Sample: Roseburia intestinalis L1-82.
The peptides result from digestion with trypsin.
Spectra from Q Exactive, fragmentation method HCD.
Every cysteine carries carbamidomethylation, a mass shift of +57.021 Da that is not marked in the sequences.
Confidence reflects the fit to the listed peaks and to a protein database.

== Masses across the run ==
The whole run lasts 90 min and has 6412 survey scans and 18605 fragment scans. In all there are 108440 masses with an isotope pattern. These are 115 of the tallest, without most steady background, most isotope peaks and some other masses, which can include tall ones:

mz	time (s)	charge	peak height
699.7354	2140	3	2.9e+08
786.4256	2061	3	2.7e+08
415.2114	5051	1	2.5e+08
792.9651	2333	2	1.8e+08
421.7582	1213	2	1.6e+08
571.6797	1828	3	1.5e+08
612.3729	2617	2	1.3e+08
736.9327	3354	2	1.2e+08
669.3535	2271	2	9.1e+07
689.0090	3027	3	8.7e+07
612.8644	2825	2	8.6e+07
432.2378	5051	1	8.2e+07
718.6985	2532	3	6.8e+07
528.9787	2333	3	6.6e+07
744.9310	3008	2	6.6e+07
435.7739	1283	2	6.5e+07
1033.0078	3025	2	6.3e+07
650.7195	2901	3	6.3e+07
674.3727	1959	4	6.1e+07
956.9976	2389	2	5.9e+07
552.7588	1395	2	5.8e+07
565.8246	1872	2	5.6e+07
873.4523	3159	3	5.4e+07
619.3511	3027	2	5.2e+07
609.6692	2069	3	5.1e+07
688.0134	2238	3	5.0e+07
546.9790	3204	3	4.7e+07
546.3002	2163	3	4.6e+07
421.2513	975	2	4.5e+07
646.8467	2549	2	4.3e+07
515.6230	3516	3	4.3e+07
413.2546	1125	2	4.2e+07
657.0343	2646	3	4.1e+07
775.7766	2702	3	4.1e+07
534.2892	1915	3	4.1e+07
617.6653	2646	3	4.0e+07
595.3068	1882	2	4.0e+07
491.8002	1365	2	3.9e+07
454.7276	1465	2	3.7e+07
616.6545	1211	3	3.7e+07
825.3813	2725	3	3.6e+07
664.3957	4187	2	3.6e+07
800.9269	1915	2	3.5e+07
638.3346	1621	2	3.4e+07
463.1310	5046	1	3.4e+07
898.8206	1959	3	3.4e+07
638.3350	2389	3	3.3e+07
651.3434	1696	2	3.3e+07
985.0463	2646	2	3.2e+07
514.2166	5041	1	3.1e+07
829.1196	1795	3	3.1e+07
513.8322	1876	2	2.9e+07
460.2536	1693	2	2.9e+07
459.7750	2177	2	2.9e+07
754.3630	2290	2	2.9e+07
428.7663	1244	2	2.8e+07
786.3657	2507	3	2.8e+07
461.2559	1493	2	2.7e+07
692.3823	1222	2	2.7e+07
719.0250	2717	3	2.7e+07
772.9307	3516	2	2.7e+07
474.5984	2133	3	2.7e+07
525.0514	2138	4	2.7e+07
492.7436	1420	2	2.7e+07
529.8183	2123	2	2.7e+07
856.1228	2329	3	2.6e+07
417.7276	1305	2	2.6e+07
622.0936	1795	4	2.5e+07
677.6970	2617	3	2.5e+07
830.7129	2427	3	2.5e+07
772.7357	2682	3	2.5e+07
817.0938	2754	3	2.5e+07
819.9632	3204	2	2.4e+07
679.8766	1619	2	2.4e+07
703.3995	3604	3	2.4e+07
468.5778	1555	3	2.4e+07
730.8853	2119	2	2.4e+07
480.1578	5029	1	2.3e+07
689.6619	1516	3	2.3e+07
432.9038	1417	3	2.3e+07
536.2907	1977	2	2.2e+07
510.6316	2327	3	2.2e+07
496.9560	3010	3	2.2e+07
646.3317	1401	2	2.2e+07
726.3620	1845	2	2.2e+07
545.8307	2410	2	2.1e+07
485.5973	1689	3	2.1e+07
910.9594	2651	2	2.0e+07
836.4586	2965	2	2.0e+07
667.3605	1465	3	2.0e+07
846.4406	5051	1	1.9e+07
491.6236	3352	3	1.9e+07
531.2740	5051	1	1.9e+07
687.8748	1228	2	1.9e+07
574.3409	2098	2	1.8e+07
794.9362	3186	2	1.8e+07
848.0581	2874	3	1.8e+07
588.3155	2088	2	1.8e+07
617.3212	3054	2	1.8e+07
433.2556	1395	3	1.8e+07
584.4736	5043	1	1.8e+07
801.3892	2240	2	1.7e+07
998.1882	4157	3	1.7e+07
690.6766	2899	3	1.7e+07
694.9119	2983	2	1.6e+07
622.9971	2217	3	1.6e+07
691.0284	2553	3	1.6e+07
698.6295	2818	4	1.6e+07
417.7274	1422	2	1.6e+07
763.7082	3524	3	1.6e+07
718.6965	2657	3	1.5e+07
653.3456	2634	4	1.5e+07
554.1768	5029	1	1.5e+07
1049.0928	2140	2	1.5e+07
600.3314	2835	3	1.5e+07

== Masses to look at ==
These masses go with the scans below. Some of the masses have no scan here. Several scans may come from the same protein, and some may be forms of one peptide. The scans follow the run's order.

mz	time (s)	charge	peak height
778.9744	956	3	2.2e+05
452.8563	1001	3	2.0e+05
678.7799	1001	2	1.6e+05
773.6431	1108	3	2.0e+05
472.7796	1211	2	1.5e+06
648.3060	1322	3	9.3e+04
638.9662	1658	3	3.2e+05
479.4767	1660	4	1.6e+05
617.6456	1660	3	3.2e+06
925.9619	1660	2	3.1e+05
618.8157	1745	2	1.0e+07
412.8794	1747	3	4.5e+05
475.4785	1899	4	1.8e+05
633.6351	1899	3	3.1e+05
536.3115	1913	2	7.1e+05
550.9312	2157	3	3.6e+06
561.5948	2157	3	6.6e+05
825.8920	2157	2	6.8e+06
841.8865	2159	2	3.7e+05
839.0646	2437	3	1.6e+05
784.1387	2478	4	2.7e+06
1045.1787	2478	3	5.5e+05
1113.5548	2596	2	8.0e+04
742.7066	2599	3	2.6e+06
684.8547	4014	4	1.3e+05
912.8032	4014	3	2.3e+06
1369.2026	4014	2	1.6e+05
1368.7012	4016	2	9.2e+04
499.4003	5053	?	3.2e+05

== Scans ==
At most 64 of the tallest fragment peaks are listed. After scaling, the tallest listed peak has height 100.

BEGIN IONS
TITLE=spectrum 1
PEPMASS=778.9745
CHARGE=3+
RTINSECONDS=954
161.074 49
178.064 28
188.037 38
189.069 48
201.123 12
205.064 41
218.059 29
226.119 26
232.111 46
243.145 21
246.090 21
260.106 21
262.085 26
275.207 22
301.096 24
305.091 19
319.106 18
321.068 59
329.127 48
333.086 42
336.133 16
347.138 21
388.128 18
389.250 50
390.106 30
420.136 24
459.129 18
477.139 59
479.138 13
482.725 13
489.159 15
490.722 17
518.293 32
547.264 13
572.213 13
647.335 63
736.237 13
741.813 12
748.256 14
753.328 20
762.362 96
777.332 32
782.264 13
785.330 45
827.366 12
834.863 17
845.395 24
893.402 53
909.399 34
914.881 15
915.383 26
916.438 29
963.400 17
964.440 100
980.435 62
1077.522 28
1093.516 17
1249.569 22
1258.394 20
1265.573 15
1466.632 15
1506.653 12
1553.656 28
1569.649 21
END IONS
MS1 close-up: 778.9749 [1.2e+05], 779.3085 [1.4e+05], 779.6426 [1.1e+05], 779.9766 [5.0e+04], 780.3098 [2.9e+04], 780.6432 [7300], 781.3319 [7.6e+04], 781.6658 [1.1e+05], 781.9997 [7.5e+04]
Explained peaks:
275.207 y2
389.250 y3
518.293 y4
647.335 y5
762.362 y6
909.399 y7
980.435 y8
490.722 y8++
1093.516 y9
547.264 y9++
1265.573 y11
741.813 y13++
1569.649 y14
785.330 y14++
834.863 y15++
914.881 y16++
189.069 b2
246.090 b3
347.138 b4
845.395 y7-CH4SO
916.438 y8-CH4SO
963.400 y8-NH3
753.328 y14-CH4SO++
329.127 b4-H2O
489.159 b5-H2O
748.256 b7-H2O
161.074 a2
218.059 int(GC)
232.111 int(CV-CO)
243.145 int(NK)
260.106 int(CV)
262.085 int(TC)
301.096 int(GTC-H2O)
305.091 int(SGC)
319.106 int(GTC)
321.068 int(CC)
333.086 int(CGD)
390.106 int(GCGD)
420.136 int(CCV)
479.138 int(GTCC)
915.383 y16++ M+1
Proposed peptide: GMGTCCVSGCGDIAM(ox)DEENKK
Certainty: secure
Competing matches: nothing close

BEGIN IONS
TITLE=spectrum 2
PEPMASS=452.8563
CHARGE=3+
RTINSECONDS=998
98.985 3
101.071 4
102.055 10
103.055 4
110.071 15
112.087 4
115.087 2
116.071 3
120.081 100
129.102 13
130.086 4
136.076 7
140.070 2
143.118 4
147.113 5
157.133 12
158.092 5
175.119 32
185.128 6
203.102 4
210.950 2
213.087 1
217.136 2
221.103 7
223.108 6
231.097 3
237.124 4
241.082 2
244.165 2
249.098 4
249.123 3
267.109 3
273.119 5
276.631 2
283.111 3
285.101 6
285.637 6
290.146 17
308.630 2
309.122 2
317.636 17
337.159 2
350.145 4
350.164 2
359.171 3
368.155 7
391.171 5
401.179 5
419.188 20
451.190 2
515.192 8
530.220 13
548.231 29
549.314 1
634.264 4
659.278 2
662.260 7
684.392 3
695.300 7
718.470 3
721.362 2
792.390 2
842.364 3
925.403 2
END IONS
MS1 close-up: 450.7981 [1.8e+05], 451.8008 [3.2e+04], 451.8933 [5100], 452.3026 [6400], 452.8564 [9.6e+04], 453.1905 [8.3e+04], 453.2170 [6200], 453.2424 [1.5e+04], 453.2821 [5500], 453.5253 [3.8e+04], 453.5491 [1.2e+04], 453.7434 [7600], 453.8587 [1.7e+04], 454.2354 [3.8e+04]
Explained peaks:
175.119 y1
290.146 y2
419.188 y3
548.231 y4
695.300 y5
842.364 y6
231.097 b2
368.155 b3
515.192 b4
662.260 b5
158.092 y1-NH3
273.119 y2-NH3
401.179 y3-H2O
530.220 y4-H2O
925.403 y7-CH4SO
213.087 b2-H2O
350.145 b3-H2O
451.190 b4-CH4SO
203.102 a2
634.264 a5
249.098 int(EH-H2O)
267.109 int(EH)
285.101 int(HM(ox))
102.055 immonium E
110.071 immonium H
112.087 immonium R-NH3
120.081 immonium F
Proposed peptide: TEHM(ox)FFEEDR
Certainty: secure
Competing matches: nothing close

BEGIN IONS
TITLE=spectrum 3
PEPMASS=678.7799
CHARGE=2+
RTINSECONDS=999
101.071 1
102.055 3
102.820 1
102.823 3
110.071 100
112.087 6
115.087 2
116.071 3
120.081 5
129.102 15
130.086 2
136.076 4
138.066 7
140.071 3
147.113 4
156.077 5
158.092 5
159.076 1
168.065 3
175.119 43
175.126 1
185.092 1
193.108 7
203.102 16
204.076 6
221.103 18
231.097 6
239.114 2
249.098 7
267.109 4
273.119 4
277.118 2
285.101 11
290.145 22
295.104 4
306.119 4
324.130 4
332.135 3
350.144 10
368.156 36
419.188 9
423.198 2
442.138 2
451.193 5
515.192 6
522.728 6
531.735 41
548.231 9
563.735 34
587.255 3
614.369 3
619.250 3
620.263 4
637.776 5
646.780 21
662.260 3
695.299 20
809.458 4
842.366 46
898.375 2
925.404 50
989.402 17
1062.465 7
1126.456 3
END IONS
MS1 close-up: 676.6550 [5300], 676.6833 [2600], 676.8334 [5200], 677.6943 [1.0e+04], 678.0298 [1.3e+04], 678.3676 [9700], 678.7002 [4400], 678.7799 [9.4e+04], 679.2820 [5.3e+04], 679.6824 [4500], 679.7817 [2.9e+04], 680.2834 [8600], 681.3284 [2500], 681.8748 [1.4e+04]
The same neutral mass as scan 2, at another charge and at about the same time. Recurring here: scan 2's b4, b5, y1, y2, y3, y4, y5 and y6.
Explained peaks:
175.119 y1
290.145 y2
419.188 y3
548.231 y4
695.299 y5
842.366 y6
989.402 y7
1126.456 y8
563.735 y8++
231.097 b2
368.156 b3
515.192 b4
662.260 b5
158.092 y1-NH3
273.119 y2-NH3
925.404 y7-CH4SO
1062.465 y8-CH4SO
531.735 y8-CH4SO++
619.250 y9-H2O++
350.144 b3-H2O
451.193 b4-CH4SO
203.102 a2
646.780 prec-CH4SO++
239.114 int(EH-CO)
249.098 int(EH-H2O)
267.109 int(EH)
277.118 int(FE)
285.101 int(HM(ox))
102.055 immonium E
110.071 immonium H
112.087 immonium R-NH3
120.081 immonium F
Proposed peptide: TEHM(ox)FFEEDR
Certainty: secure
Competing matches: nothing close

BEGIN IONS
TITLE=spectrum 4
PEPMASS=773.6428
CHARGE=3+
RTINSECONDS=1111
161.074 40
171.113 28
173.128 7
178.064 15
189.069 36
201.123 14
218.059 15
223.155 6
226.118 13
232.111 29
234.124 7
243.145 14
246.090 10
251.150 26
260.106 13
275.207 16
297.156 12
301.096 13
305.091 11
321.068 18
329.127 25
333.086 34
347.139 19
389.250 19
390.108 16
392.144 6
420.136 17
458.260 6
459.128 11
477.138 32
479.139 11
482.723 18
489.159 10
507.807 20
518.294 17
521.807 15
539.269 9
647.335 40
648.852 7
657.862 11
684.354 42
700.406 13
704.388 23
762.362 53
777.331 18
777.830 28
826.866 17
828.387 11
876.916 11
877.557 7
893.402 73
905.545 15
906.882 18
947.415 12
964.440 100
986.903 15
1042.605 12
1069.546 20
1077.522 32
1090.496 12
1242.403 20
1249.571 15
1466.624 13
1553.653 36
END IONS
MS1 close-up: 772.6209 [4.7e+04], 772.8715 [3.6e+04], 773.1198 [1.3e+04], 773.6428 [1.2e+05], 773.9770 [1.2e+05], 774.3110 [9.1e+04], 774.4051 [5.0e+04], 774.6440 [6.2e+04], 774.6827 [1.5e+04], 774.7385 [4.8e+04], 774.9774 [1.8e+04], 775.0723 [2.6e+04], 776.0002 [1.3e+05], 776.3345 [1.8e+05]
Compared with scan 1, this peptide measures about 16.00 Da lighter. Shared peaks include that scan's b2, b3, b4, y2, y3, y4, y5 and y6. Moved by the same mass, divided by the ion's charge: that scan's y7 to 893.402, y8 to 964.440, y8++ to 482.723, y9 to 1077.522, y9++ to 539.269.
Explained peaks:
275.207 y2
389.250 y3
518.294 y4
647.335 y5
762.362 y6
893.402 y7
964.440 y8
482.723 y8++
1077.522 y9
539.269 y9++
1249.571 y11
1466.624 y13
1553.653 y14
777.331 y14++
826.866 y15++
906.882 y16++
986.903 y17++
189.069 b2
246.090 b3
347.139 b4
1242.403 b12
947.415 y8-NH3
329.127 b4-H2O
489.159 b5-H2O
161.074 a2
218.059 int(GC)
232.111 int(CV-CO)
243.145 int(NK)
260.106 int(CV)
305.091 int(SGC)
321.068 int(CC)
333.086 int(CGD)
390.108 int(GCGD)
420.136 int(CCV)
479.139 int(GTCC)
777.830 y14++ M+1
Proposed peptide: GMGTCCVSGCGDIAMDEENKK
Certainty: secure
Competing matches: nothing close

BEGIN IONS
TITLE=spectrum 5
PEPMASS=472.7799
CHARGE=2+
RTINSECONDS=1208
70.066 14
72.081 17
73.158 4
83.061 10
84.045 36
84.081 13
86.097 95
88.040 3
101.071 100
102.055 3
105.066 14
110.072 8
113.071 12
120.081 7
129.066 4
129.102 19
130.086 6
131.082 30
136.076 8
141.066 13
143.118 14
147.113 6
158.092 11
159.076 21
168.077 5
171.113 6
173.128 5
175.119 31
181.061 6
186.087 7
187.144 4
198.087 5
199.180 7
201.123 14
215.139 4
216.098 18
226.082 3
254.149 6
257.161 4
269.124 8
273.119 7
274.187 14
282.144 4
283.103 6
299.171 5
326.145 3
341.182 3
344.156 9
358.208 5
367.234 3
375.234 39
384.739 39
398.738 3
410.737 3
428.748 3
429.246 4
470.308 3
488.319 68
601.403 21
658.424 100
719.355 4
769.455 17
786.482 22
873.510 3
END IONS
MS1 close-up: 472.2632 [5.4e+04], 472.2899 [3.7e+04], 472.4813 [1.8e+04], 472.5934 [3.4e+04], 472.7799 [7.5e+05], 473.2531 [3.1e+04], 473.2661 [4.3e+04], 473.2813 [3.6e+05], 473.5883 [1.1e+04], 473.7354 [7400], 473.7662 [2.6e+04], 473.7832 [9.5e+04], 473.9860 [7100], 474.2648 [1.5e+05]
Explained peaks:
175.119 y1
274.187 y2
375.234 y3
488.319 y4
601.403 y5
658.424 y6
786.482 y7
873.510 y8
159.076 b2
344.156 b4
158.092 y1-NH3
257.161 y2-NH3
358.208 y3-NH3
470.308 y4-H2O
769.455 y7-NH3
384.739 y7-H2O++
428.748 y8-NH3++
141.066 b2-H2O
269.124 b3-H2O
326.145 b4-H2O
131.082 a2
143.118 int(GI-CO)
171.113 int(GI)
173.128 int(TV-CO)
186.087 int(QG)
187.144 int(LT-CO)
198.087 int(SQ-H2O)
201.123 int(TV)
215.139 int(LT)
216.098 int(SQ)
273.119 int(SQG)
299.171 int(QGI)
72.081 immonium V
84.045 immonium Q-NH3
86.097 immonium L/I
101.071 immonium Q
Proposed peptide: ASQGILTVR
Certainty: secure
Competing matches: nothing close

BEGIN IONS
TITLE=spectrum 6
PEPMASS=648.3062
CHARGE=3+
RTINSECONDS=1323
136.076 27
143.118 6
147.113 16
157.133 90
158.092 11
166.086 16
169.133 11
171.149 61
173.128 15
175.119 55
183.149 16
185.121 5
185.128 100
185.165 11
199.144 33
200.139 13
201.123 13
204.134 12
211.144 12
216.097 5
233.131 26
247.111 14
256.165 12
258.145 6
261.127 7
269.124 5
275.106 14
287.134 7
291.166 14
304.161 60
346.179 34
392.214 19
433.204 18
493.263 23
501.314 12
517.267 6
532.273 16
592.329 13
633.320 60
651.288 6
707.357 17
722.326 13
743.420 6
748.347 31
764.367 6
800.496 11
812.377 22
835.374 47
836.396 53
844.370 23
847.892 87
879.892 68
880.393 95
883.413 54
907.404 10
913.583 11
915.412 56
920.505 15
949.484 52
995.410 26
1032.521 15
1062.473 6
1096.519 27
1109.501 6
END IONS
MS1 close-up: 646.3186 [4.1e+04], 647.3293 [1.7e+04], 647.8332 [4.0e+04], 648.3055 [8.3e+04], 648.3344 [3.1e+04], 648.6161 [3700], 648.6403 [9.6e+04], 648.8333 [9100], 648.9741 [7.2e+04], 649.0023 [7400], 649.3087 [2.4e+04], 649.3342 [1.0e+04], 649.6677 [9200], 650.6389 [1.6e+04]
Explained peaks:
175.119 y1
304.161 y2
433.204 y3
532.273 y4
633.320 y5
748.347 y6
835.374 y7
995.410 y8
844.370 y13++
879.892 y14++
915.412 y15++
185.128 b2
256.165 b3
158.092 y1-NH3
287.134 y2-NH3
812.377 y13-CH4SO++
847.892 y14-CH4SO++
883.413 y15-CH4SO++
157.133 a2
173.128 int(TV-CO)
201.123 int(TV)
233.131 int(M(ox)I-CO)
261.127 int(M(ox)I)
880.393 y14++ M+1
Proposed peptide: IAAFREM(ox)ICSDTVEER
Certainty: secure
Competing matches: nothing close
Probable co-eluting peptide: VVM(ox)IEDVTTSGK, 2+, precursor 647.83. Ions: y1 147.113, b2 199.144, y2 204.134, y3 291.166, b3 346.179, y4 392.214, y5 493.263, y6 592.329, y7 707.357, y8 836.396, y9 949.484, y10 1096.519

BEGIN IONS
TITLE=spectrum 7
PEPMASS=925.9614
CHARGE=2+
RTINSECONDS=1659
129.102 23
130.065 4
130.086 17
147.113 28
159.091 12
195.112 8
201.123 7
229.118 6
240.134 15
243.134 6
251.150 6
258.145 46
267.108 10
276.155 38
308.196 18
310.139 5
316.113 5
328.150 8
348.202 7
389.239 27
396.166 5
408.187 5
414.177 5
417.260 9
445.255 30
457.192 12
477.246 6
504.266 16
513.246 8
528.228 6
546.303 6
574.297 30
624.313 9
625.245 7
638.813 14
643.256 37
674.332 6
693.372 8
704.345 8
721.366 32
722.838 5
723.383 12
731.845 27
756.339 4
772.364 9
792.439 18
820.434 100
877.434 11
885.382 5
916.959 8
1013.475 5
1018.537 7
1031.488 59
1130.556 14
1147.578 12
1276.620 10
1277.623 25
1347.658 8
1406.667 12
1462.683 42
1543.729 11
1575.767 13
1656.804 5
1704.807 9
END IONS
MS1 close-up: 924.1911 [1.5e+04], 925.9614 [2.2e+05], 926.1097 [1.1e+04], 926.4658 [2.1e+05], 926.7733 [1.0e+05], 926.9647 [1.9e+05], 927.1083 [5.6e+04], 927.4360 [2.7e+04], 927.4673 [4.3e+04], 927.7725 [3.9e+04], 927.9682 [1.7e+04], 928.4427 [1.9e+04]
Explained peaks:
147.113 y1
276.155 y2
389.239 y3
504.266 y4
704.345 y6
1031.488 y9
1130.556 y10
1277.623 y11
1406.667 y12
1543.729 y13
772.364 y13++
1656.804 y14
877.434 y15++
195.112 b2
308.196 b3
445.255 b4
574.297 b5
721.366 b6
820.434 b7
1018.537 b9
1147.578 b10
1276.620 b11
638.813 b11++
1347.658 b12
674.332 b12++
1462.683 b13
731.845 b13++
1575.767 b14
1704.807 b15
129.102 y1-H2O
130.086 y1-NH3
258.145 y2-H2O
1013.475 y9-H2O
722.838 b13-H2O++
417.260 a4
546.303 a5
693.372 a6
792.439 a7
916.959 prec-H2O++
201.123 int(DI-CO)
229.118 int(DI)
243.134 int(IE)
251.150 int(LH)
267.108 int(HE)
310.139 int(PTE-H2O)
316.113 int(EAD)
328.150 int(PTE)
348.202 int(PLH)
396.166 int(HEF-H2O)
414.177 int(HEF)
457.192 int(PTEE)
477.246 int(PLHE)
513.246 int(HEFV)
528.228 int(PTEEA)
624.313 int(PLHEF)
643.256 int(PTEEAD)
723.383 int(PLHEFV)
Proposed peptide: PPLHEFVPTEEADIEK
Certainty: secure
Competing matches: nothing close

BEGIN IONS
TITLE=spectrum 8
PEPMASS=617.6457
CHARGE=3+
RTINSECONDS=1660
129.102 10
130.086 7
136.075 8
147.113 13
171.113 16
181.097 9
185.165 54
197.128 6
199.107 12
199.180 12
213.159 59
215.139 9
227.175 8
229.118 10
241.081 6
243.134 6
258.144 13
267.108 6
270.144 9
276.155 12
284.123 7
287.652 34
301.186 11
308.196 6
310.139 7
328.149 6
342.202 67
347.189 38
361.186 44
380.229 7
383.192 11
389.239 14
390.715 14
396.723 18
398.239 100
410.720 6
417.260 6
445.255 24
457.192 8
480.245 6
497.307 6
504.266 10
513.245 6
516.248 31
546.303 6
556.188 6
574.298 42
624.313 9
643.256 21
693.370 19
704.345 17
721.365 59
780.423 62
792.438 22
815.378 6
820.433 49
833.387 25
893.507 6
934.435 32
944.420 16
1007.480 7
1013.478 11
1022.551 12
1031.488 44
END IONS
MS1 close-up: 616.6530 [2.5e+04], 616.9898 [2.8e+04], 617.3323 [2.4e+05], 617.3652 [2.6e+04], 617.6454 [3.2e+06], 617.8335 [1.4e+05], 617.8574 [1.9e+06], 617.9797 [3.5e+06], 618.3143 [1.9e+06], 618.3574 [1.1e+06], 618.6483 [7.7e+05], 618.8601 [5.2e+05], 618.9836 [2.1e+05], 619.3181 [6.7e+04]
Same neutral mass as scan 7, in a different charge state and at about the same time. Recurring here: scan 7's b6, b7, y1, y2, y3, y4, y6 and y9.
Explained peaks:
147.113 y1
276.155 y2
389.239 y3
504.266 y4
704.345 y6
833.387 y7
934.435 y8
1031.488 y9
516.248 y9++
308.196 b3
445.255 b4
574.298 b5
287.652 b5++
721.365 b6
361.186 b6++
820.433 b7
410.720 b7++
129.102 y1-H2O
130.086 y1-NH3
258.144 y2-H2O
815.378 y7-H2O
1013.478 y9-H2O
417.260 a4
546.303 a5
693.370 a6
792.438 a7
171.113 int(PT-CO)
181.097 int(PT-H2O)
197.128 int(VP)
199.107 int(PT)
215.139 int(IE-CO)
229.118 int(DI)
243.134 int(IE)
267.108 int(HE)
310.139 int(PTE-H2O)
328.149 int(PTE)
457.192 int(PTEE)
513.245 int(HEFV)
624.313 int(PLHEF)
643.256 int(PTEEAD)
Proposed peptide: PPLHEFVPTEEADIEK
Certainty: secure
Competing matches: nothing close

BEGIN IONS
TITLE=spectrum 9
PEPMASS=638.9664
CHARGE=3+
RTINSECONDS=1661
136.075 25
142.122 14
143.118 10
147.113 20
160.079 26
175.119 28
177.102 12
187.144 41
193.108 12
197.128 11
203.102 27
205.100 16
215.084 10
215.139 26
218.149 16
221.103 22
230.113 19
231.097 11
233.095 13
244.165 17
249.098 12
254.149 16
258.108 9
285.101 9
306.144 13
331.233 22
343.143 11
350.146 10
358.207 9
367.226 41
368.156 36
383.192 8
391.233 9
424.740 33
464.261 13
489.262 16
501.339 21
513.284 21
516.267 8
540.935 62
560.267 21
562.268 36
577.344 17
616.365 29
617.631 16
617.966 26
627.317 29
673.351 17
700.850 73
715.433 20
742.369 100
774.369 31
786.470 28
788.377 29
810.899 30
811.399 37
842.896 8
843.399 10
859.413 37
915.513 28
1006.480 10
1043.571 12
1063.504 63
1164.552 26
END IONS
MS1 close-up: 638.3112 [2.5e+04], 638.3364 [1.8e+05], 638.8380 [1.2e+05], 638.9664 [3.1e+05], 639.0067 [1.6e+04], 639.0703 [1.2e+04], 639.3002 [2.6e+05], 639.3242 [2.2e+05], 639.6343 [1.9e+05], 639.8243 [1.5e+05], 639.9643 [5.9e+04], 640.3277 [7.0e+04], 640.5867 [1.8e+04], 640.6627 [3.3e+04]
Relative to scan 2, the neutral mass is about 558.33 Da heavier. The peaks in common include that scan's b2, b3 and y1.
Explained peaks:
175.119 y1
464.261 y4
577.344 y5
367.226 y6++
424.740 y7++
489.262 y8++
627.317 y10++
700.850 y11++
774.369 y12++
842.896 y13++
562.268 y13+++
231.097 b2
368.156 b3
742.369 y12-CH4SO++
810.899 y13-CH4SO++
350.146 b3-H2O
203.102 a2
617.631 prec-CH4SO+++
617.966 prec-CH4SO+++ M+1
811.399 y13-CH4SO++ M+1
843.399 y13++ M+1
Proposed peptide: TEHM(ox)FFEEDRIAAFR
Certainty: secure
Competing matches: nothing close
Probable co-eluting peptide: ITGFADLSDNPK, 2+, precursor 639.32. Ions: y1 147.113, b2 215.139, y2 244.165, y3 358.207, y5 560.267, y6 673.351, y7 788.377, y8 859.413, y9 1006.480, y10 1063.504, y11 1164.552

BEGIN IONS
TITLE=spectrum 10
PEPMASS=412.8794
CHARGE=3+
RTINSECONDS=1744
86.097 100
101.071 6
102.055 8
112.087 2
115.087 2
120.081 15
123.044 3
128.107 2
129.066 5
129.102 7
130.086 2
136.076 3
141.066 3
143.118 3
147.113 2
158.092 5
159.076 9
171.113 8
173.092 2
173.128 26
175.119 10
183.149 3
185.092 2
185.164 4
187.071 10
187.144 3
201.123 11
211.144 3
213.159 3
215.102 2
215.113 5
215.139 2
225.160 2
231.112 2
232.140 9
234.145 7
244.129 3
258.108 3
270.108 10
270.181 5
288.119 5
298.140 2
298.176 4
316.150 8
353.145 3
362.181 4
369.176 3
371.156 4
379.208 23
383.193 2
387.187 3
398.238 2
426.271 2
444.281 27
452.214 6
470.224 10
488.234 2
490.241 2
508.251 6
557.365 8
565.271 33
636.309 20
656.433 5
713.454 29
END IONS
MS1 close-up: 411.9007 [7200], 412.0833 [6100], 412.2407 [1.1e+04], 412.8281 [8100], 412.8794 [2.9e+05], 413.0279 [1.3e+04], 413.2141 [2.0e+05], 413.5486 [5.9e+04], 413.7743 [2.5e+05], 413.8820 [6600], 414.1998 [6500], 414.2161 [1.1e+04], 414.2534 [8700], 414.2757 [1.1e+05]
Explained peaks:
175.119 y1
232.140 y2
379.208 y3
508.251 y4
565.271 y5
636.309 y6
201.123 b2
316.150 b3
387.187 b4
488.234 b5
158.092 y1-NH3
215.113 y2-NH3
362.181 y3-NH3
490.241 y4-H2O
298.140 b3-H2O
369.176 b4-H2O
470.224 b5-H2O
173.128 a2
101.071 int(AG-CO)
129.066 int(AG)
159.076 int(DA-CO)
173.092 int(AT)
187.071 int(DA)
187.144 int(TI-CO)
215.102 int(VD)
215.139 int(TI)
258.108 int(AGE)
270.108 int(DAT-H2O)
288.119 int(DAT)
86.097 immonium L/I
102.055 immonium E
112.087 immonium R-NH3
120.081 immonium F
Proposed peptide: TVDATIAGEFGR
Certainty: secure
Competing matches: nothing close
Probable co-eluting peptide: IGVLPLSK, 2+, precursor 413.77. Ions: y1 147.113, b2 171.113, y2 234.145, b3 270.181, y4 444.281, y5 557.365, y6 656.433, y7 713.454

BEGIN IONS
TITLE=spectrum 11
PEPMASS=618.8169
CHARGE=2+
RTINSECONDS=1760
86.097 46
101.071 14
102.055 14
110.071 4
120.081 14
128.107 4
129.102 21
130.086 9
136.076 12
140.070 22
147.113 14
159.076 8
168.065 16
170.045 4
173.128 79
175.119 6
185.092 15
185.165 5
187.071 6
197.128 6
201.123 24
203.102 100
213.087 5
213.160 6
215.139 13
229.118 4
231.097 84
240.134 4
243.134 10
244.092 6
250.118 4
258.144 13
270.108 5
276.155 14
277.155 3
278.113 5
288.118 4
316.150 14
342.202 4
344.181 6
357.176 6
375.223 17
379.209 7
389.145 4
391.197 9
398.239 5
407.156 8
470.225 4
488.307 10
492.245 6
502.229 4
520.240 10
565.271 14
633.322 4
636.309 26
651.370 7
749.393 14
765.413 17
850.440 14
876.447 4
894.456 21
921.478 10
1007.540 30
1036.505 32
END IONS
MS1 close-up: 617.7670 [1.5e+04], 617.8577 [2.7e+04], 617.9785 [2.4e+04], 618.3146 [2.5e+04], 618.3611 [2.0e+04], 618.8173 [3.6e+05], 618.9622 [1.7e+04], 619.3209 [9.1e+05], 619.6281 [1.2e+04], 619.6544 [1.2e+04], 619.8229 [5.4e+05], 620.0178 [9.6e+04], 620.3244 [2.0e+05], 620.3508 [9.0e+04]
The same neutral mass as scan 10, at another charge and at about the same time. Shared peaks include scan 10's b2, b3, y1, y3, y5 and y6.
Explained peaks:
175.119 y1
379.209 y3
565.271 y5
636.309 y6
749.393 y7
850.440 y8
921.478 y9
1036.505 y10
201.123 b2
316.150 b3
470.225 b5-H2O
173.128 a2
270.108 int(DAT-H2O)
288.118 int(DAT)
86.097 immonium L/I
102.055 immonium E
120.081 immonium F
Proposed peptide: TVDATIAGEFGR
Certainty: secure
Competing matches: nothing close
Probable co-eluting peptide: TELENYLVEK, 2+, precursor 619.32. Ions: y1 147.113, b2 231.097, y2 276.155, b3 344.181, y3 375.223, y4 488.307, y5 651.370, y6 765.413, y7 894.456, y8 1007.540

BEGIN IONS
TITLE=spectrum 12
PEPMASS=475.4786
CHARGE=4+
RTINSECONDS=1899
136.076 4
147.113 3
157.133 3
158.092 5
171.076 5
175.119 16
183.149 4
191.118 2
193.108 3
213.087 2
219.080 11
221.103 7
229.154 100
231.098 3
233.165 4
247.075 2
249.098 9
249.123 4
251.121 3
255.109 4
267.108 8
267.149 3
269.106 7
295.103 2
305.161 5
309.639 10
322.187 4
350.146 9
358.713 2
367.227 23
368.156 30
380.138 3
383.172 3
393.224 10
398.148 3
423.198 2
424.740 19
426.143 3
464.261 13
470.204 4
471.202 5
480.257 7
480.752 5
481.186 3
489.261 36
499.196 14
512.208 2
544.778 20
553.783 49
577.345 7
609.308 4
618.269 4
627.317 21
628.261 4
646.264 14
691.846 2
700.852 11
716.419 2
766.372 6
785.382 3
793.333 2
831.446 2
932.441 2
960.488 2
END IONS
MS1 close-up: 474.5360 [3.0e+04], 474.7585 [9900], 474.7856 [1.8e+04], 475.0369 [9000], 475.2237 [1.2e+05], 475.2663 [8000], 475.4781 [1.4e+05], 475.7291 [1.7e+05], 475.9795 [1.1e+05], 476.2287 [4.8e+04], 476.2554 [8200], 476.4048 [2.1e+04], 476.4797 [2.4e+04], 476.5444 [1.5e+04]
Compared with scan 9, this peptide measures about 15.99 Da lighter. Shared peaks include that scan's y1, y4, y5, y6++, y7++, y8++, y10++ and y11++. Moved by the same mass, divided by the ion's charge: that scan's y12++ to 766.372.
Explained peaks:
175.119 y1
322.187 y2
393.224 y3
464.261 y4
577.345 y5
367.227 y6++
424.740 y7++
489.261 y8++
553.783 y9++
627.317 y10++
700.852 y11++
766.372 y12++
231.098 b2
368.156 b3
499.196 b4
646.264 b5
793.333 b6
158.092 y1-NH3
305.161 y2-NH3
716.419 y6-NH3
358.713 y6-NH3++
831.446 y7-NH3
960.488 y8-NH3
480.257 y8-H2O++
480.752 y8-NH3++
544.778 y9-H2O++
691.846 y11-H2O++
213.087 b2-H2O
350.146 b3-H2O
481.186 b4-H2O
628.261 b5-H2O
471.202 a4
618.269 a5
249.098 int(EH-H2O)
267.108 int(EH)
269.106 int(HM)
380.138 int(EHM-H2O)
398.148 int(EHM)
Proposed peptide: TEHMFFEEDRIAAFR
Certainty: secure
Competing matches: nothing close

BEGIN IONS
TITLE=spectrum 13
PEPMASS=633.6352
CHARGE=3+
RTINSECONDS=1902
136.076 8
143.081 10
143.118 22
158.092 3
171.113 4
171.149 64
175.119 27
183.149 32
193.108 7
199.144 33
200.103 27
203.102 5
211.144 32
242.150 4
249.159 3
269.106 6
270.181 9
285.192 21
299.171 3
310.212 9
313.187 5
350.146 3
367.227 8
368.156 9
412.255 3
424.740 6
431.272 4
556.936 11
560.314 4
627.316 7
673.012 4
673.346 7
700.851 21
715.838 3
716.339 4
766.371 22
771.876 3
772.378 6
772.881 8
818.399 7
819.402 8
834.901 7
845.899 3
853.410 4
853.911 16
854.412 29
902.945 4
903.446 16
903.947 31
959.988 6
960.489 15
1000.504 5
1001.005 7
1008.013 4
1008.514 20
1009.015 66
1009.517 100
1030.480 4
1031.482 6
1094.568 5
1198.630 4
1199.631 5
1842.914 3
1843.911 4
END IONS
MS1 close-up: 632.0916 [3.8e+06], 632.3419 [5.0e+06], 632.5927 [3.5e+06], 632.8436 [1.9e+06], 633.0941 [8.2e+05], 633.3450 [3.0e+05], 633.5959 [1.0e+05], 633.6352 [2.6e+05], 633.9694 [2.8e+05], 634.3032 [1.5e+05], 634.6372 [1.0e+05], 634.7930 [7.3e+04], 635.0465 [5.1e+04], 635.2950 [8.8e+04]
The same neutral mass as scan 12, at another charge and at about the same time. Recurring here: scan 12's b3, y1, y6++, y7++, y10++, y11++ and y12++.
Explained peaks:
175.119 y1
367.227 y6++
424.740 y7++
627.316 y10++
700.851 y11++
766.371 y12++
834.901 y13++
556.936 y13+++
368.156 b3
158.092 y1-NH3
560.314 y5-NH3
960.489 y8-NH3
350.146 b3-H2O
203.102 a2
Proposed peptide: TEHMFFEEDRIAAFR
Certainty: secure
Competing matches: nothing close
Probable co-eluting peptide: VVAAGIPLVYINREPDEEEQKR, 4+, precursor 632.09. Ions: b2 199.144, b3 270.181, y3 431.272, y6 818.399, y8 1030.480

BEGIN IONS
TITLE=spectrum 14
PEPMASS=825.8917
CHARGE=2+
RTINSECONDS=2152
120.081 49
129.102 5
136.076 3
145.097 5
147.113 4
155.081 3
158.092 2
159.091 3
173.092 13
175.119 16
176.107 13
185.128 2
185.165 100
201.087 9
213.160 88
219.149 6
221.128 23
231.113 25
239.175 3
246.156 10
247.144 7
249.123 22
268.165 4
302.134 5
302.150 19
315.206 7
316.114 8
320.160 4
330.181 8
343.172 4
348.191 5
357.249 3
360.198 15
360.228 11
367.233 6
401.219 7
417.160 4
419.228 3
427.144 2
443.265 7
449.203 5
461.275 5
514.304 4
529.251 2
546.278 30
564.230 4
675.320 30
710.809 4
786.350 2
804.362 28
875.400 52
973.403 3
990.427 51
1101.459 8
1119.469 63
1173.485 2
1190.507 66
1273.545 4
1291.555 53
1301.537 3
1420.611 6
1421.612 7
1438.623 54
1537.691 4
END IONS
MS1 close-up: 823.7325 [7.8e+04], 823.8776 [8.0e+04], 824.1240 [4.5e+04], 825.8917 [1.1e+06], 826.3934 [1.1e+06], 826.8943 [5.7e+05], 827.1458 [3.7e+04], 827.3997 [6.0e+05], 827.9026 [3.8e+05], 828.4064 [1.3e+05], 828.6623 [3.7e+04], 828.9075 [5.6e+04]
Explained peaks:
175.119 y1
246.156 y2
360.198 y3
546.278 y4
675.320 y5
804.362 y6
875.400 y7
990.427 y8
1119.469 y9
1190.507 y10
1291.555 y11
1438.623 y12
1537.691 y13
213.160 b2
360.228 b3
461.275 b4
158.092 y1-NH3
343.172 y3-NH3
529.251 y4-NH3
786.350 y6-H2O
973.403 y8-NH3
1101.459 y9-H2O
1173.485 y10-NH3
1273.545 y11-H2O
1420.611 y12-H2O
710.809 y12-H2O++
443.265 b4-H2O
514.304 b5-H2O
185.165 a2
145.097 int(TA-CO)
155.081 int(TA-H2O)
173.092 int(TA)
201.087 int(AE)
219.149 int(VF-CO)
221.128 int(FT-CO)
231.113 int(FT-H2O)
247.144 int(VF)
249.123 int(FT)
302.134 int(TAE)
302.150 int(FTA-H2O)
316.114 int(AED)
320.160 int(FTA)
330.181 int(VFT-H2O)
348.191 int(VFT)
417.160 int(TAED)
419.228 int(VFTA)
449.203 int(FTAE)
120.081 immonium F
159.091 immonium W
1421.612 y12-H2O M+1
Proposed peptide: IVFTAEDAEEWNAR
Certainty: secure
Competing matches: nothing close

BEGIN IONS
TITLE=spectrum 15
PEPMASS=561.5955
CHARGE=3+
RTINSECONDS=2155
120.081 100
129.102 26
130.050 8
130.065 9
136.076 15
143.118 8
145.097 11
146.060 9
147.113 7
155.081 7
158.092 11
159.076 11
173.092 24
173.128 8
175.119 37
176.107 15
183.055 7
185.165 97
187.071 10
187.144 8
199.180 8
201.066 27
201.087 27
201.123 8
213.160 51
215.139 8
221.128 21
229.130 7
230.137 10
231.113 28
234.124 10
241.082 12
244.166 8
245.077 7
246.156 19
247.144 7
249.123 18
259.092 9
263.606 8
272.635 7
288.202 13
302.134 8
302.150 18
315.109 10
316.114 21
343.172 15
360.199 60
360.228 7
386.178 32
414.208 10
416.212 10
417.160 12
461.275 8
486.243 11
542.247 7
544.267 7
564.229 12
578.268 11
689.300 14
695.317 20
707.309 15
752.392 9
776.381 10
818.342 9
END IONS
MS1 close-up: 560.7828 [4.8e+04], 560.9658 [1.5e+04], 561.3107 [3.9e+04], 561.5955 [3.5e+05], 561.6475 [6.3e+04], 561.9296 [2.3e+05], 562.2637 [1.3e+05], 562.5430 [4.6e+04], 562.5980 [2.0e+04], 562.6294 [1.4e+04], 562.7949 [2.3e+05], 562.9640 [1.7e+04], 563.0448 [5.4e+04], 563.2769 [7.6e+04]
Relative to scan 14, the neutral mass is about 32.00 Da heavier. Shared peaks include scan 14's b2, b3, b4, y1, y2 and y3. Shifted by that mass: that scan's y4 to 578.268, y5 to 707.309.
Explained peaks:
175.119 y1
246.156 y2
360.199 y3
578.268 y4
707.309 y5
213.160 b2
360.228 b3
461.275 b4
776.381 b7
158.092 y1-NH3
229.130 y2-NH3
343.172 y3-NH3
689.300 y5-H2O
818.342 y6-H2O
185.165 a2
145.097 int(TA-CO)
155.081 int(TA-H2O)
159.076 int(DA-CO)
173.092 int(TA)
187.071 int(DA)
201.087 int(AE)
221.128 int(FT-CO)
231.113 int(FT-H2O)
241.082 int(EE-H2O)
245.077 int(ED)
247.144 int(VF)
249.123 int(FT)
259.092 int(EE)
302.134 int(TAE)
316.114 int(AED)
417.160 int(TAED)
120.081 immonium F
Proposed peptide: IVFTAEDAEEW(diox)NAR
Certainty: probable
Competing matches: nothing close

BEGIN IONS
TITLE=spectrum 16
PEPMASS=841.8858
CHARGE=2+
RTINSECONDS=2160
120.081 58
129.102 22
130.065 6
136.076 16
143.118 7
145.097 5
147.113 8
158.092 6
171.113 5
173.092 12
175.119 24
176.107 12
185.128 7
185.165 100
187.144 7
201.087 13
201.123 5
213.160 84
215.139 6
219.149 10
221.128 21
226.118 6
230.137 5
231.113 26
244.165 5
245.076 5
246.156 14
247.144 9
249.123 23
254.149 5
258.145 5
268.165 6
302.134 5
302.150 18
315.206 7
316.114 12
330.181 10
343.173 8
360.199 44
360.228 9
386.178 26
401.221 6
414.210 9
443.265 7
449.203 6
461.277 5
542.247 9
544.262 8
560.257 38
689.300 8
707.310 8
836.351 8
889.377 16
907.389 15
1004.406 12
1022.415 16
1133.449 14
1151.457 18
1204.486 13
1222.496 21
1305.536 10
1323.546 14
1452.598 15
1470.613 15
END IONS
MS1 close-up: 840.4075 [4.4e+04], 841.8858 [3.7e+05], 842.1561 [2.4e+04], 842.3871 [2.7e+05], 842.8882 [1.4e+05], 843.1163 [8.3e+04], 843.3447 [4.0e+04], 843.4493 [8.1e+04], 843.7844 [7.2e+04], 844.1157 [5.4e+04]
Same neutral mass as scan 15, at another charge and at about the same time. The peaks in common include that scan's b2, b3, b4, y1, y2, y3 and y5.
Explained peaks:
175.119 y1
246.156 y2
360.199 y3
707.310 y5
836.351 y6
907.389 y7
1022.415 y8
1151.457 y9
1222.496 y10
1323.546 y11
1470.613 y12
213.160 b2
360.228 b3
461.277 b4
158.092 y1-NH3
343.173 y3-NH3
560.257 y4-H2O
689.300 y5-H2O
889.377 y7-H2O
1004.406 y8-H2O
1133.449 y9-H2O
1204.486 y10-H2O
1305.536 y11-H2O
1452.598 y12-H2O
443.265 b4-H2O
185.165 a2
145.097 int(TA-CO)
173.092 int(TA)
201.087 int(AE)
219.149 int(VF-CO)
221.128 int(FT-CO)
231.113 int(FT-H2O)
245.076 int(ED)
247.144 int(VF)
249.123 int(FT)
302.134 int(TAE)
316.114 int(AED)
449.203 int(FTAE)
120.081 immonium F
Proposed peptide: IVFTAEDAEEW(diox)NAR
Certainty: probable
Competing matches: nothing close

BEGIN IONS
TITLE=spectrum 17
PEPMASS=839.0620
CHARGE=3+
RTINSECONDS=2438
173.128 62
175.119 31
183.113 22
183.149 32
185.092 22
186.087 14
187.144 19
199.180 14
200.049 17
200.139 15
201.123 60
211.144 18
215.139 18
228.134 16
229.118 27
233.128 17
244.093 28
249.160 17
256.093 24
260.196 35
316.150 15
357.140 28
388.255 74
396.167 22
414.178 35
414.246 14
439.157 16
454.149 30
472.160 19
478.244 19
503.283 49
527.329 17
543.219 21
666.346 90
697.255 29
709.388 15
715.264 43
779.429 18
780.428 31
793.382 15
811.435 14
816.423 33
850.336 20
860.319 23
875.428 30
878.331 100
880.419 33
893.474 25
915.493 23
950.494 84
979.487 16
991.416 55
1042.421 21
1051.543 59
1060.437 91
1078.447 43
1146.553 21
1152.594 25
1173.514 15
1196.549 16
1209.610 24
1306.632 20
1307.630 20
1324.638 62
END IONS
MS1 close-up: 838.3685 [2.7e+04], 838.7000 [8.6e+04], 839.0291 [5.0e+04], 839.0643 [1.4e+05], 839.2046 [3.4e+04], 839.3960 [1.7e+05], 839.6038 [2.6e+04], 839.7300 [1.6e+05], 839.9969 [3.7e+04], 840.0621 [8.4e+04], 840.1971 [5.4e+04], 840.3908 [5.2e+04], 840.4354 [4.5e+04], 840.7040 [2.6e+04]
Explained peaks:
260.196 y2
388.255 y4
503.283 y5
666.346 y6
779.429 y7
893.474 y8
950.494 y9
1051.543 y10
1152.594 y11
1209.610 y12
1324.638 y13
414.178 b3
543.219 b4
715.264 b6
878.331 b7
991.416 b8
1078.447 b9
1306.632 y13-H2O
396.167 b3-H2O
697.255 b6-H2O
860.319 b7-H2O
1060.437 b9-H2O
1173.514 b10-H2O
850.336 a7
173.128 int(IS-CO)
183.113 int(IS-H2O)
200.139 int(NI-CO)
201.123 int(IS)
228.134 int(NI)
229.118 int(ID)
244.093 int(DGA)
316.150 int(SID)
439.157 int(HEGD)
1307.630 y13-H2O M+1
Proposed peptide: EFHEGDYISIDGTTGNIYDGAIK
Certainty: secure
Competing matches: nothing close

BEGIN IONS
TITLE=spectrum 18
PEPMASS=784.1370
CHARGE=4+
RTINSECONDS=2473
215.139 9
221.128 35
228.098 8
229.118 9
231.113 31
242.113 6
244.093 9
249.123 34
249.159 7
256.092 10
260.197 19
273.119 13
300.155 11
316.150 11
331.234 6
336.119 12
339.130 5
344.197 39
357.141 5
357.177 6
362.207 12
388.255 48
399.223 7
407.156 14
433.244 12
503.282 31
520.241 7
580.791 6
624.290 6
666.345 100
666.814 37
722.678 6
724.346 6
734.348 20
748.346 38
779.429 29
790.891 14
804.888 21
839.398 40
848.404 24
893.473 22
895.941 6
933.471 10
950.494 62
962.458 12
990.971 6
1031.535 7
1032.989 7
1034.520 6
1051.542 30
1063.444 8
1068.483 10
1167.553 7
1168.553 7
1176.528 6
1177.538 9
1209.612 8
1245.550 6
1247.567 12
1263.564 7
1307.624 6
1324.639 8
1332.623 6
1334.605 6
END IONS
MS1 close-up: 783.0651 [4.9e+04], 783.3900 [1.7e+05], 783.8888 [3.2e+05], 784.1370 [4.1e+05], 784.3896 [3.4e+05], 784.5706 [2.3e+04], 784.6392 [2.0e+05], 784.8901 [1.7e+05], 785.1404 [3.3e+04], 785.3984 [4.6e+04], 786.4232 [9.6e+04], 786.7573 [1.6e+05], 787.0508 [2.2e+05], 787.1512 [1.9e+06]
Explained peaks:
260.197 y2
331.234 y3
388.255 y4
503.282 y5
666.345 y6
779.429 y7
893.473 y8
950.494 y9
1051.542 y10
1209.612 y12
1324.639 y13
249.123 b2
362.207 b3
433.244 b4
1031.535 b9
580.791 b10++
1332.623 b12
666.814 b12++
748.346 b13++
804.888 b14++
848.404 b15++
962.458 b17++
990.971 b18++
933.471 y9-NH3
1034.520 y10-NH3
231.113 b2-H2O
344.197 b3-H2O
839.398 b15-H2O++
895.941 b16-H2O++
1032.989 b19-NH3++
1168.553 b22-H2O++
221.128 a2
215.139 int(TL)
229.118 int(ID)
244.093 int(DGA)
273.119 int(TGN)
316.150 int(SID)
336.119 int(GDY)
357.177 int(DGAI)
407.156 int(YDGA)
Proposed peptide: FTLAGKEFHEGDYISIDGTTGNIYDGAIK at M+1
Certainty: secure
Competing matches: nothing close

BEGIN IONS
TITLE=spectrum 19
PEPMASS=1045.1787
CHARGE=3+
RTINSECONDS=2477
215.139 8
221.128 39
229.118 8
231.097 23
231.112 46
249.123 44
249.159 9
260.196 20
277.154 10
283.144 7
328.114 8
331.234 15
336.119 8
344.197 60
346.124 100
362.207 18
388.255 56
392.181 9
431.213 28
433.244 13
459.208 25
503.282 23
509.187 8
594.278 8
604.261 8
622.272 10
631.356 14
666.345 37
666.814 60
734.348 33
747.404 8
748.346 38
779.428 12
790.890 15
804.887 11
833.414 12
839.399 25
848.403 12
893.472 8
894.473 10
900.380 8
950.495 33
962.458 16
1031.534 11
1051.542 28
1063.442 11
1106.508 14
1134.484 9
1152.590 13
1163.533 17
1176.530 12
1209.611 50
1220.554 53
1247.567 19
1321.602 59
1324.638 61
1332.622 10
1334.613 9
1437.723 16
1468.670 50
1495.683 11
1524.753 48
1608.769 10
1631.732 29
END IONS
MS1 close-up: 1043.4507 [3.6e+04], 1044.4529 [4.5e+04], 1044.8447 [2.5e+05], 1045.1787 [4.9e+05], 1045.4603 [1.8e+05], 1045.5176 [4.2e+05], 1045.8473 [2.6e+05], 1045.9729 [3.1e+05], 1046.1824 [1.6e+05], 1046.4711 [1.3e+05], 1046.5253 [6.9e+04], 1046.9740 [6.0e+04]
Explained peaks:
260.196 y2
331.234 y3
388.255 y4
503.282 y5
666.345 y6
779.428 y7
893.472 y8
950.495 y9
1051.542 y10
1152.590 y11
1209.611 y12
1324.638 y13
1437.723 y14
1524.753 y15
249.123 b2
362.207 b3
433.244 b4
747.404 b7
894.473 b8
1031.534 b9
1332.622 b12
666.814 b12++
1495.683 b13
748.346 b13++
1608.769 b14
804.887 b14++
848.403 b15++
962.458 b17++
231.112 b2-H2O
344.197 b3-H2O
839.399 b15-H2O++
221.128 a2
215.139 int(TL)
229.118 int(ID)
249.159 int(YI-CO)
277.154 int(YI)
336.119 int(GDY)
392.181 int(DYI)
Proposed peptide: FTLAGKEFHEGDYISIDGTTGNIYDGAIK at M+1
Certainty: secure
Competing matches: nothing close

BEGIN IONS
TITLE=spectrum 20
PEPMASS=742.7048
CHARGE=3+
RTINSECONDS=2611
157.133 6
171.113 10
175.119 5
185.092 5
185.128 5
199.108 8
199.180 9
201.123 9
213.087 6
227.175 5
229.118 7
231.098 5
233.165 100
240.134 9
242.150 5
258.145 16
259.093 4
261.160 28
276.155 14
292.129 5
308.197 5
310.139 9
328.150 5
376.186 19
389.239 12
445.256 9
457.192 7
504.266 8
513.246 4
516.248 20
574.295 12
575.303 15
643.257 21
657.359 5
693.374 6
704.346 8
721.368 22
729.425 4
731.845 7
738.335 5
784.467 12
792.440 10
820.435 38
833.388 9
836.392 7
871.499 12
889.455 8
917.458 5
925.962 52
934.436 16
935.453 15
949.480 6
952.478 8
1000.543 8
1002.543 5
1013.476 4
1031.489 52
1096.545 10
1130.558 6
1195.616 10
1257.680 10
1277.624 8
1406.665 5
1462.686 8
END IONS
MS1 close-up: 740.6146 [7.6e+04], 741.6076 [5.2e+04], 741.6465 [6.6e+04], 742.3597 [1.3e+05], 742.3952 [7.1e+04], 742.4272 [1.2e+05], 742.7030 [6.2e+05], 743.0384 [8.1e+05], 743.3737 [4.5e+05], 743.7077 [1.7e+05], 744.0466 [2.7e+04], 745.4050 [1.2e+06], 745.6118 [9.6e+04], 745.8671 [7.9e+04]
Against scan 8, this peptide measures about 375.18 Da heavier. Shared peaks include that scan's y2, y3, y4, y6, y7, y8, y9 and y9++. Shifted by that mass: that scan's b4 to 820.435 (b7 here), b5 to 949.480 (b8 here), b6 to 1096.545 (b9 here), b7 to 1195.616 (b10 here).
Explained peaks:
276.155 y2
389.239 y3
504.266 y4
575.303 y5
704.346 y6
833.388 y7
934.436 y8
1031.489 y9
516.248 y9++
1130.558 y10
1277.624 y11
1406.665 y12
925.962 y16++
261.160 b2
376.186 b3
820.435 b7
949.480 b8
1096.545 b9
1195.616 b10
258.145 y2-H2O
1013.476 y9-H2O
233.165 a2
792.440 a7
171.113 int(PT-CO)
185.092 int(DP-CO)
199.108 int(PT)
201.123 int(LD-CO)
213.087 int(DP)
229.118 int(LD)
231.098 int(TE)
259.093 int(EE)
308.197 int(PPL)
310.139 int(DPP)
328.150 int(PTE)
445.256 int(PPLH)
457.192 int(PTEE)
513.246 int(HEFV)
574.295 int(PPLHE)
643.257 int(PTEEAD)
721.368 int(PPLHEF)
Proposed peptide: FLDPPLHEFVPTEEADIEK
Certainty: secure
Competing matches: nothing close

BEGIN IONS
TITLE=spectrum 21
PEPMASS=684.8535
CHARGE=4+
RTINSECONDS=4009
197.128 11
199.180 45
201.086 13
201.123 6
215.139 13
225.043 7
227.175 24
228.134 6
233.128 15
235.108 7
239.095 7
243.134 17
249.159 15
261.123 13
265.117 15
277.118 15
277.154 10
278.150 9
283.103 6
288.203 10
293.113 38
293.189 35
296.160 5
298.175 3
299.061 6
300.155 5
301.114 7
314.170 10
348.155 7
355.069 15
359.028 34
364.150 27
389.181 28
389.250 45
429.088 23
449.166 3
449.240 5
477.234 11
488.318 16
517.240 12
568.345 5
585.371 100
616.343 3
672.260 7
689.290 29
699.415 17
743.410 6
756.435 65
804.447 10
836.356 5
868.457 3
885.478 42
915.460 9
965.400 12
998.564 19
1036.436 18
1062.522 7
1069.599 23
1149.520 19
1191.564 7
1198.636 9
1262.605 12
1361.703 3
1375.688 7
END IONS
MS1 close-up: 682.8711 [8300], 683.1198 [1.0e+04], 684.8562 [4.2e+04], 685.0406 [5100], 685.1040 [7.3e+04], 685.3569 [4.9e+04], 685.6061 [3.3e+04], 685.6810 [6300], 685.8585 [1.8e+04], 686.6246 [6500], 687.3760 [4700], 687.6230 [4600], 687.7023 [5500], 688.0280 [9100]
Explained peaks:
288.203 y2
389.250 y3
488.318 y4
585.371 y5
293.189 y5++
699.415 y6
756.435 y7
885.478 y8
998.564 y9
1069.599 y10
1198.636 y11
1361.703 y12
227.175 b2
743.410 b6
915.460 b8
1062.522 b9
1191.564 b10
1262.605 b11
1375.688 b12
568.345 y5-NH3
868.457 y8-NH3
199.180 a2
197.128 int(PV)
201.086 int(EA)
201.123 int(VT)
215.139 int(TI)
233.128 int(PY-CO)
243.134 int(LE)
249.159 int(LY-CO)
261.123 int(PY)
265.117 int(YE-CO)
277.118 int(FE)
277.154 int(LY)
293.113 int(YE)
296.160 int(EAL-H2O)
298.175 int(PVT)
300.155 int(LEG)
301.114 int(QGD)
314.170 int(EAL)
348.155 int(FEA)
364.150 int(YEA)
389.181 int(PYQ)
449.166 int(GDFE)
477.234 int(EALY)
517.240 int(PYQQ)
689.290 int(PYQQGD)
Proposed peptide: ILPYQQGDFEALYEALEGNPVTIR
Certainty: secure
Competing matches: nothing close

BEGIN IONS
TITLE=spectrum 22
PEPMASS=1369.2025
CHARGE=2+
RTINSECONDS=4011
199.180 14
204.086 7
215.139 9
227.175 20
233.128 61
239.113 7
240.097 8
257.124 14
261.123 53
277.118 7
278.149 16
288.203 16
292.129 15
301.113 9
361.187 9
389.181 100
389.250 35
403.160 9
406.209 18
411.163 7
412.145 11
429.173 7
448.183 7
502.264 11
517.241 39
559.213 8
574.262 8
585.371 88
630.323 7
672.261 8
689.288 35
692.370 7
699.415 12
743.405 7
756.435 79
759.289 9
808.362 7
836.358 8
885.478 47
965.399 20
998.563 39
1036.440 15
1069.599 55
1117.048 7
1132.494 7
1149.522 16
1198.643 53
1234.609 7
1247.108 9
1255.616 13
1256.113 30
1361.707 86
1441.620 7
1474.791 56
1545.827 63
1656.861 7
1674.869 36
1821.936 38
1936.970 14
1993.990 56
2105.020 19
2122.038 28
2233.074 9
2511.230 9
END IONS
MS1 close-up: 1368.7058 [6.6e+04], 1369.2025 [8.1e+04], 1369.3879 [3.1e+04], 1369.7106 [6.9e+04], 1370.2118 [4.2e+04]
Explained peaks:
288.203 y2
389.250 y3
585.371 y5
699.415 y6
756.435 y7
885.478 y8
998.563 y9
1069.599 y10
1198.643 y11
1361.707 y12
1474.791 y13
1545.827 y14
1674.869 y15
1821.936 y16
1936.970 y17
1993.990 y18
2122.038 y19
1255.616 y22++
227.175 b2
743.405 b6
1656.861 y15-H2O
2105.020 y19-NH3
2233.074 y20-NH3
1117.048 y20-NH3++
1247.108 y22-NH3++
199.180 a2
215.139 int(TI)
233.128 int(PY-CO)
257.124 int(QQ)
261.123 int(PY)
277.118 int(FE)
292.129 int(YQ)
301.113 int(QGD)
389.181 int(PYQ)
429.173 int(QQGD)
448.183 int(QGDF)
502.264 int(LPYQ)
517.241 int(PYQQ)
574.262 int(PYQQG)
689.288 int(PYQQGD)
1256.113 y22++ M+1
Proposed peptide: ILPYQQGDFEALYEALEGNPVTIR at M+1
Certainty: secure
Competing matches: nothing close

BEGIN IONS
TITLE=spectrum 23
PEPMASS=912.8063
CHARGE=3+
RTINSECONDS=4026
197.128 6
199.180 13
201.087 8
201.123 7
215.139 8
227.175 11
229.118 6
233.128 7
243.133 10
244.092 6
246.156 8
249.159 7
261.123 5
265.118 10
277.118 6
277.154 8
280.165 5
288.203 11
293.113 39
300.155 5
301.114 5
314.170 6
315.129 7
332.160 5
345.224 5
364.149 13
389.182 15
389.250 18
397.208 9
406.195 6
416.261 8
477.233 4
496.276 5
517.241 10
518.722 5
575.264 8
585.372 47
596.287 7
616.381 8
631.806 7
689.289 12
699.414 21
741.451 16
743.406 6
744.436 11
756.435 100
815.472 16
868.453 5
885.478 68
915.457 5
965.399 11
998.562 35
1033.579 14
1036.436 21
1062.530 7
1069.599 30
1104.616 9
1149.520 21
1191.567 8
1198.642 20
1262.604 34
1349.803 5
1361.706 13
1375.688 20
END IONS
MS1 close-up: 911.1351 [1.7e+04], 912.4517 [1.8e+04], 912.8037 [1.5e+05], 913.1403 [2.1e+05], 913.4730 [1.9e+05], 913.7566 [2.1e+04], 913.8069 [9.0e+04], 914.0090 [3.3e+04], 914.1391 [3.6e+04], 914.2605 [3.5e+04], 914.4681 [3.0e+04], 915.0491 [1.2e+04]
The same neutral mass as scan 21, at another charge and at about the same time. Shared peaks include scan 21's y5, y6, y7, y8, y9, y10, y11 and y12.
Explained peaks:
288.203 y2
389.250 y3
585.372 y5
699.414 y6
756.435 y7
885.478 y8
998.562 y9
1069.599 y10
1198.642 y11
1361.706 y12
227.175 b2
743.406 b6
915.457 b8
1062.530 b9
1191.567 b10
1262.604 b11
1375.688 b12
868.453 y8-NH3
199.180 a2
197.128 int(PV)
201.087 int(EA)
201.123 int(VT)
215.139 int(TI)
233.128 int(PY-CO)
243.133 int(LE)
249.159 int(LY-CO)
261.123 int(PY)
265.118 int(YE-CO)
277.118 int(FE)
277.154 int(LY)
293.113 int(YE)
300.155 int(LEG)
301.114 int(QGD)
314.170 int(EAL)
364.149 int(YEA)
389.182 int(PYQ)
406.195 int(LYE)
477.233 int(EALY)
517.241 int(PYQQ)
689.289 int(PYQQGD)
Proposed peptide: ILPYQQGDFEALYEALEGNPVTIR
Certainty: secure
Competing matches: nothing close

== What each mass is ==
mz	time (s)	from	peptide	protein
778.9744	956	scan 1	GMGTCCVSGCGDIAM(ox)DEENKK	ppdK
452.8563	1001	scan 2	TEHM(ox)FFEEDR	ppdK
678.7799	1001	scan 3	TEHM(ox)FFEEDR	ppdK
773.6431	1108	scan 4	GMGTCCVSGCGDIAMDEENKK	ppdK
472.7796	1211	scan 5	ASQGILTVR	ppdK
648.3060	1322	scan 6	IAAFREM(ox)ICSDTVEER	ppdK
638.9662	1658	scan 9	TEHM(ox)FFEEDRIAAFR	ppdK
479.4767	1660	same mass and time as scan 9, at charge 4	TEHM(ox)FFEEDRIAAFR	ppdK
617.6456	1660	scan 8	PPLHEFVPTEEADIEK	ppdK
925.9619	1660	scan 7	PPLHEFVPTEEADIEK	ppdK
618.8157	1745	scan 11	TVDATIAGEFGR	ppdK
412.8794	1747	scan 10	TVDATIAGEFGR	ppdK
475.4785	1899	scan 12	TEHMFFEEDRIAAFR	ppdK
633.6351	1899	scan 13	TEHMFFEEDRIAAFR	ppdK
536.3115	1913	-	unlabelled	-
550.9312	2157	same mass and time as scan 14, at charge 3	IVFTAEDAEEWNAR	ppdK
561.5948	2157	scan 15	IVFTAEDAEEW(diox)NAR	ppdK
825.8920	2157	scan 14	IVFTAEDAEEWNAR	ppdK
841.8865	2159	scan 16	IVFTAEDAEEW(diox)NAR	ppdK
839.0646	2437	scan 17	EFHEGDYISIDGTTGNIYDGAIK	ppdK
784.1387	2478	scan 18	FTLAGKEFHEGDYISIDGTTGNIYDGAIK at M+1	ppdK
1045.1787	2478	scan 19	FTLAGKEFHEGDYISIDGTTGNIYDGAIK at M+1	ppdK
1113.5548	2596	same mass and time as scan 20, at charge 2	FLDPPLHEFVPTEEADIEK	ppdK
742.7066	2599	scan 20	FLDPPLHEFVPTEEADIEK	ppdK
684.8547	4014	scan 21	ILPYQQGDFEALYEALEGNPVTIR	ppdK
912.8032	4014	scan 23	ILPYQQGDFEALYEALEGNPVTIR	ppdK
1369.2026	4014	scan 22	ILPYQQGDFEALYEALEGNPVTIR at M+1	ppdK
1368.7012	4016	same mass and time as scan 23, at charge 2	ILPYQQGDFEALYEALEGNPVTIR	ppdK
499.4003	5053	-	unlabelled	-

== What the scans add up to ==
- Scans 1, 2, 3, 4, 5, 6, 7, 8, 9, 10, 11, 12, 13, 14, 15, 16, 17, 18, 19, 20, 21, 22 and 23: 12 peptides of Pyruvate, phosphate dikinase (ppdK, A0AAQ2UFV3). These scans cover residues 410-423, 444-452, 465-526, 565-590 and 597-639 of its 880 residues.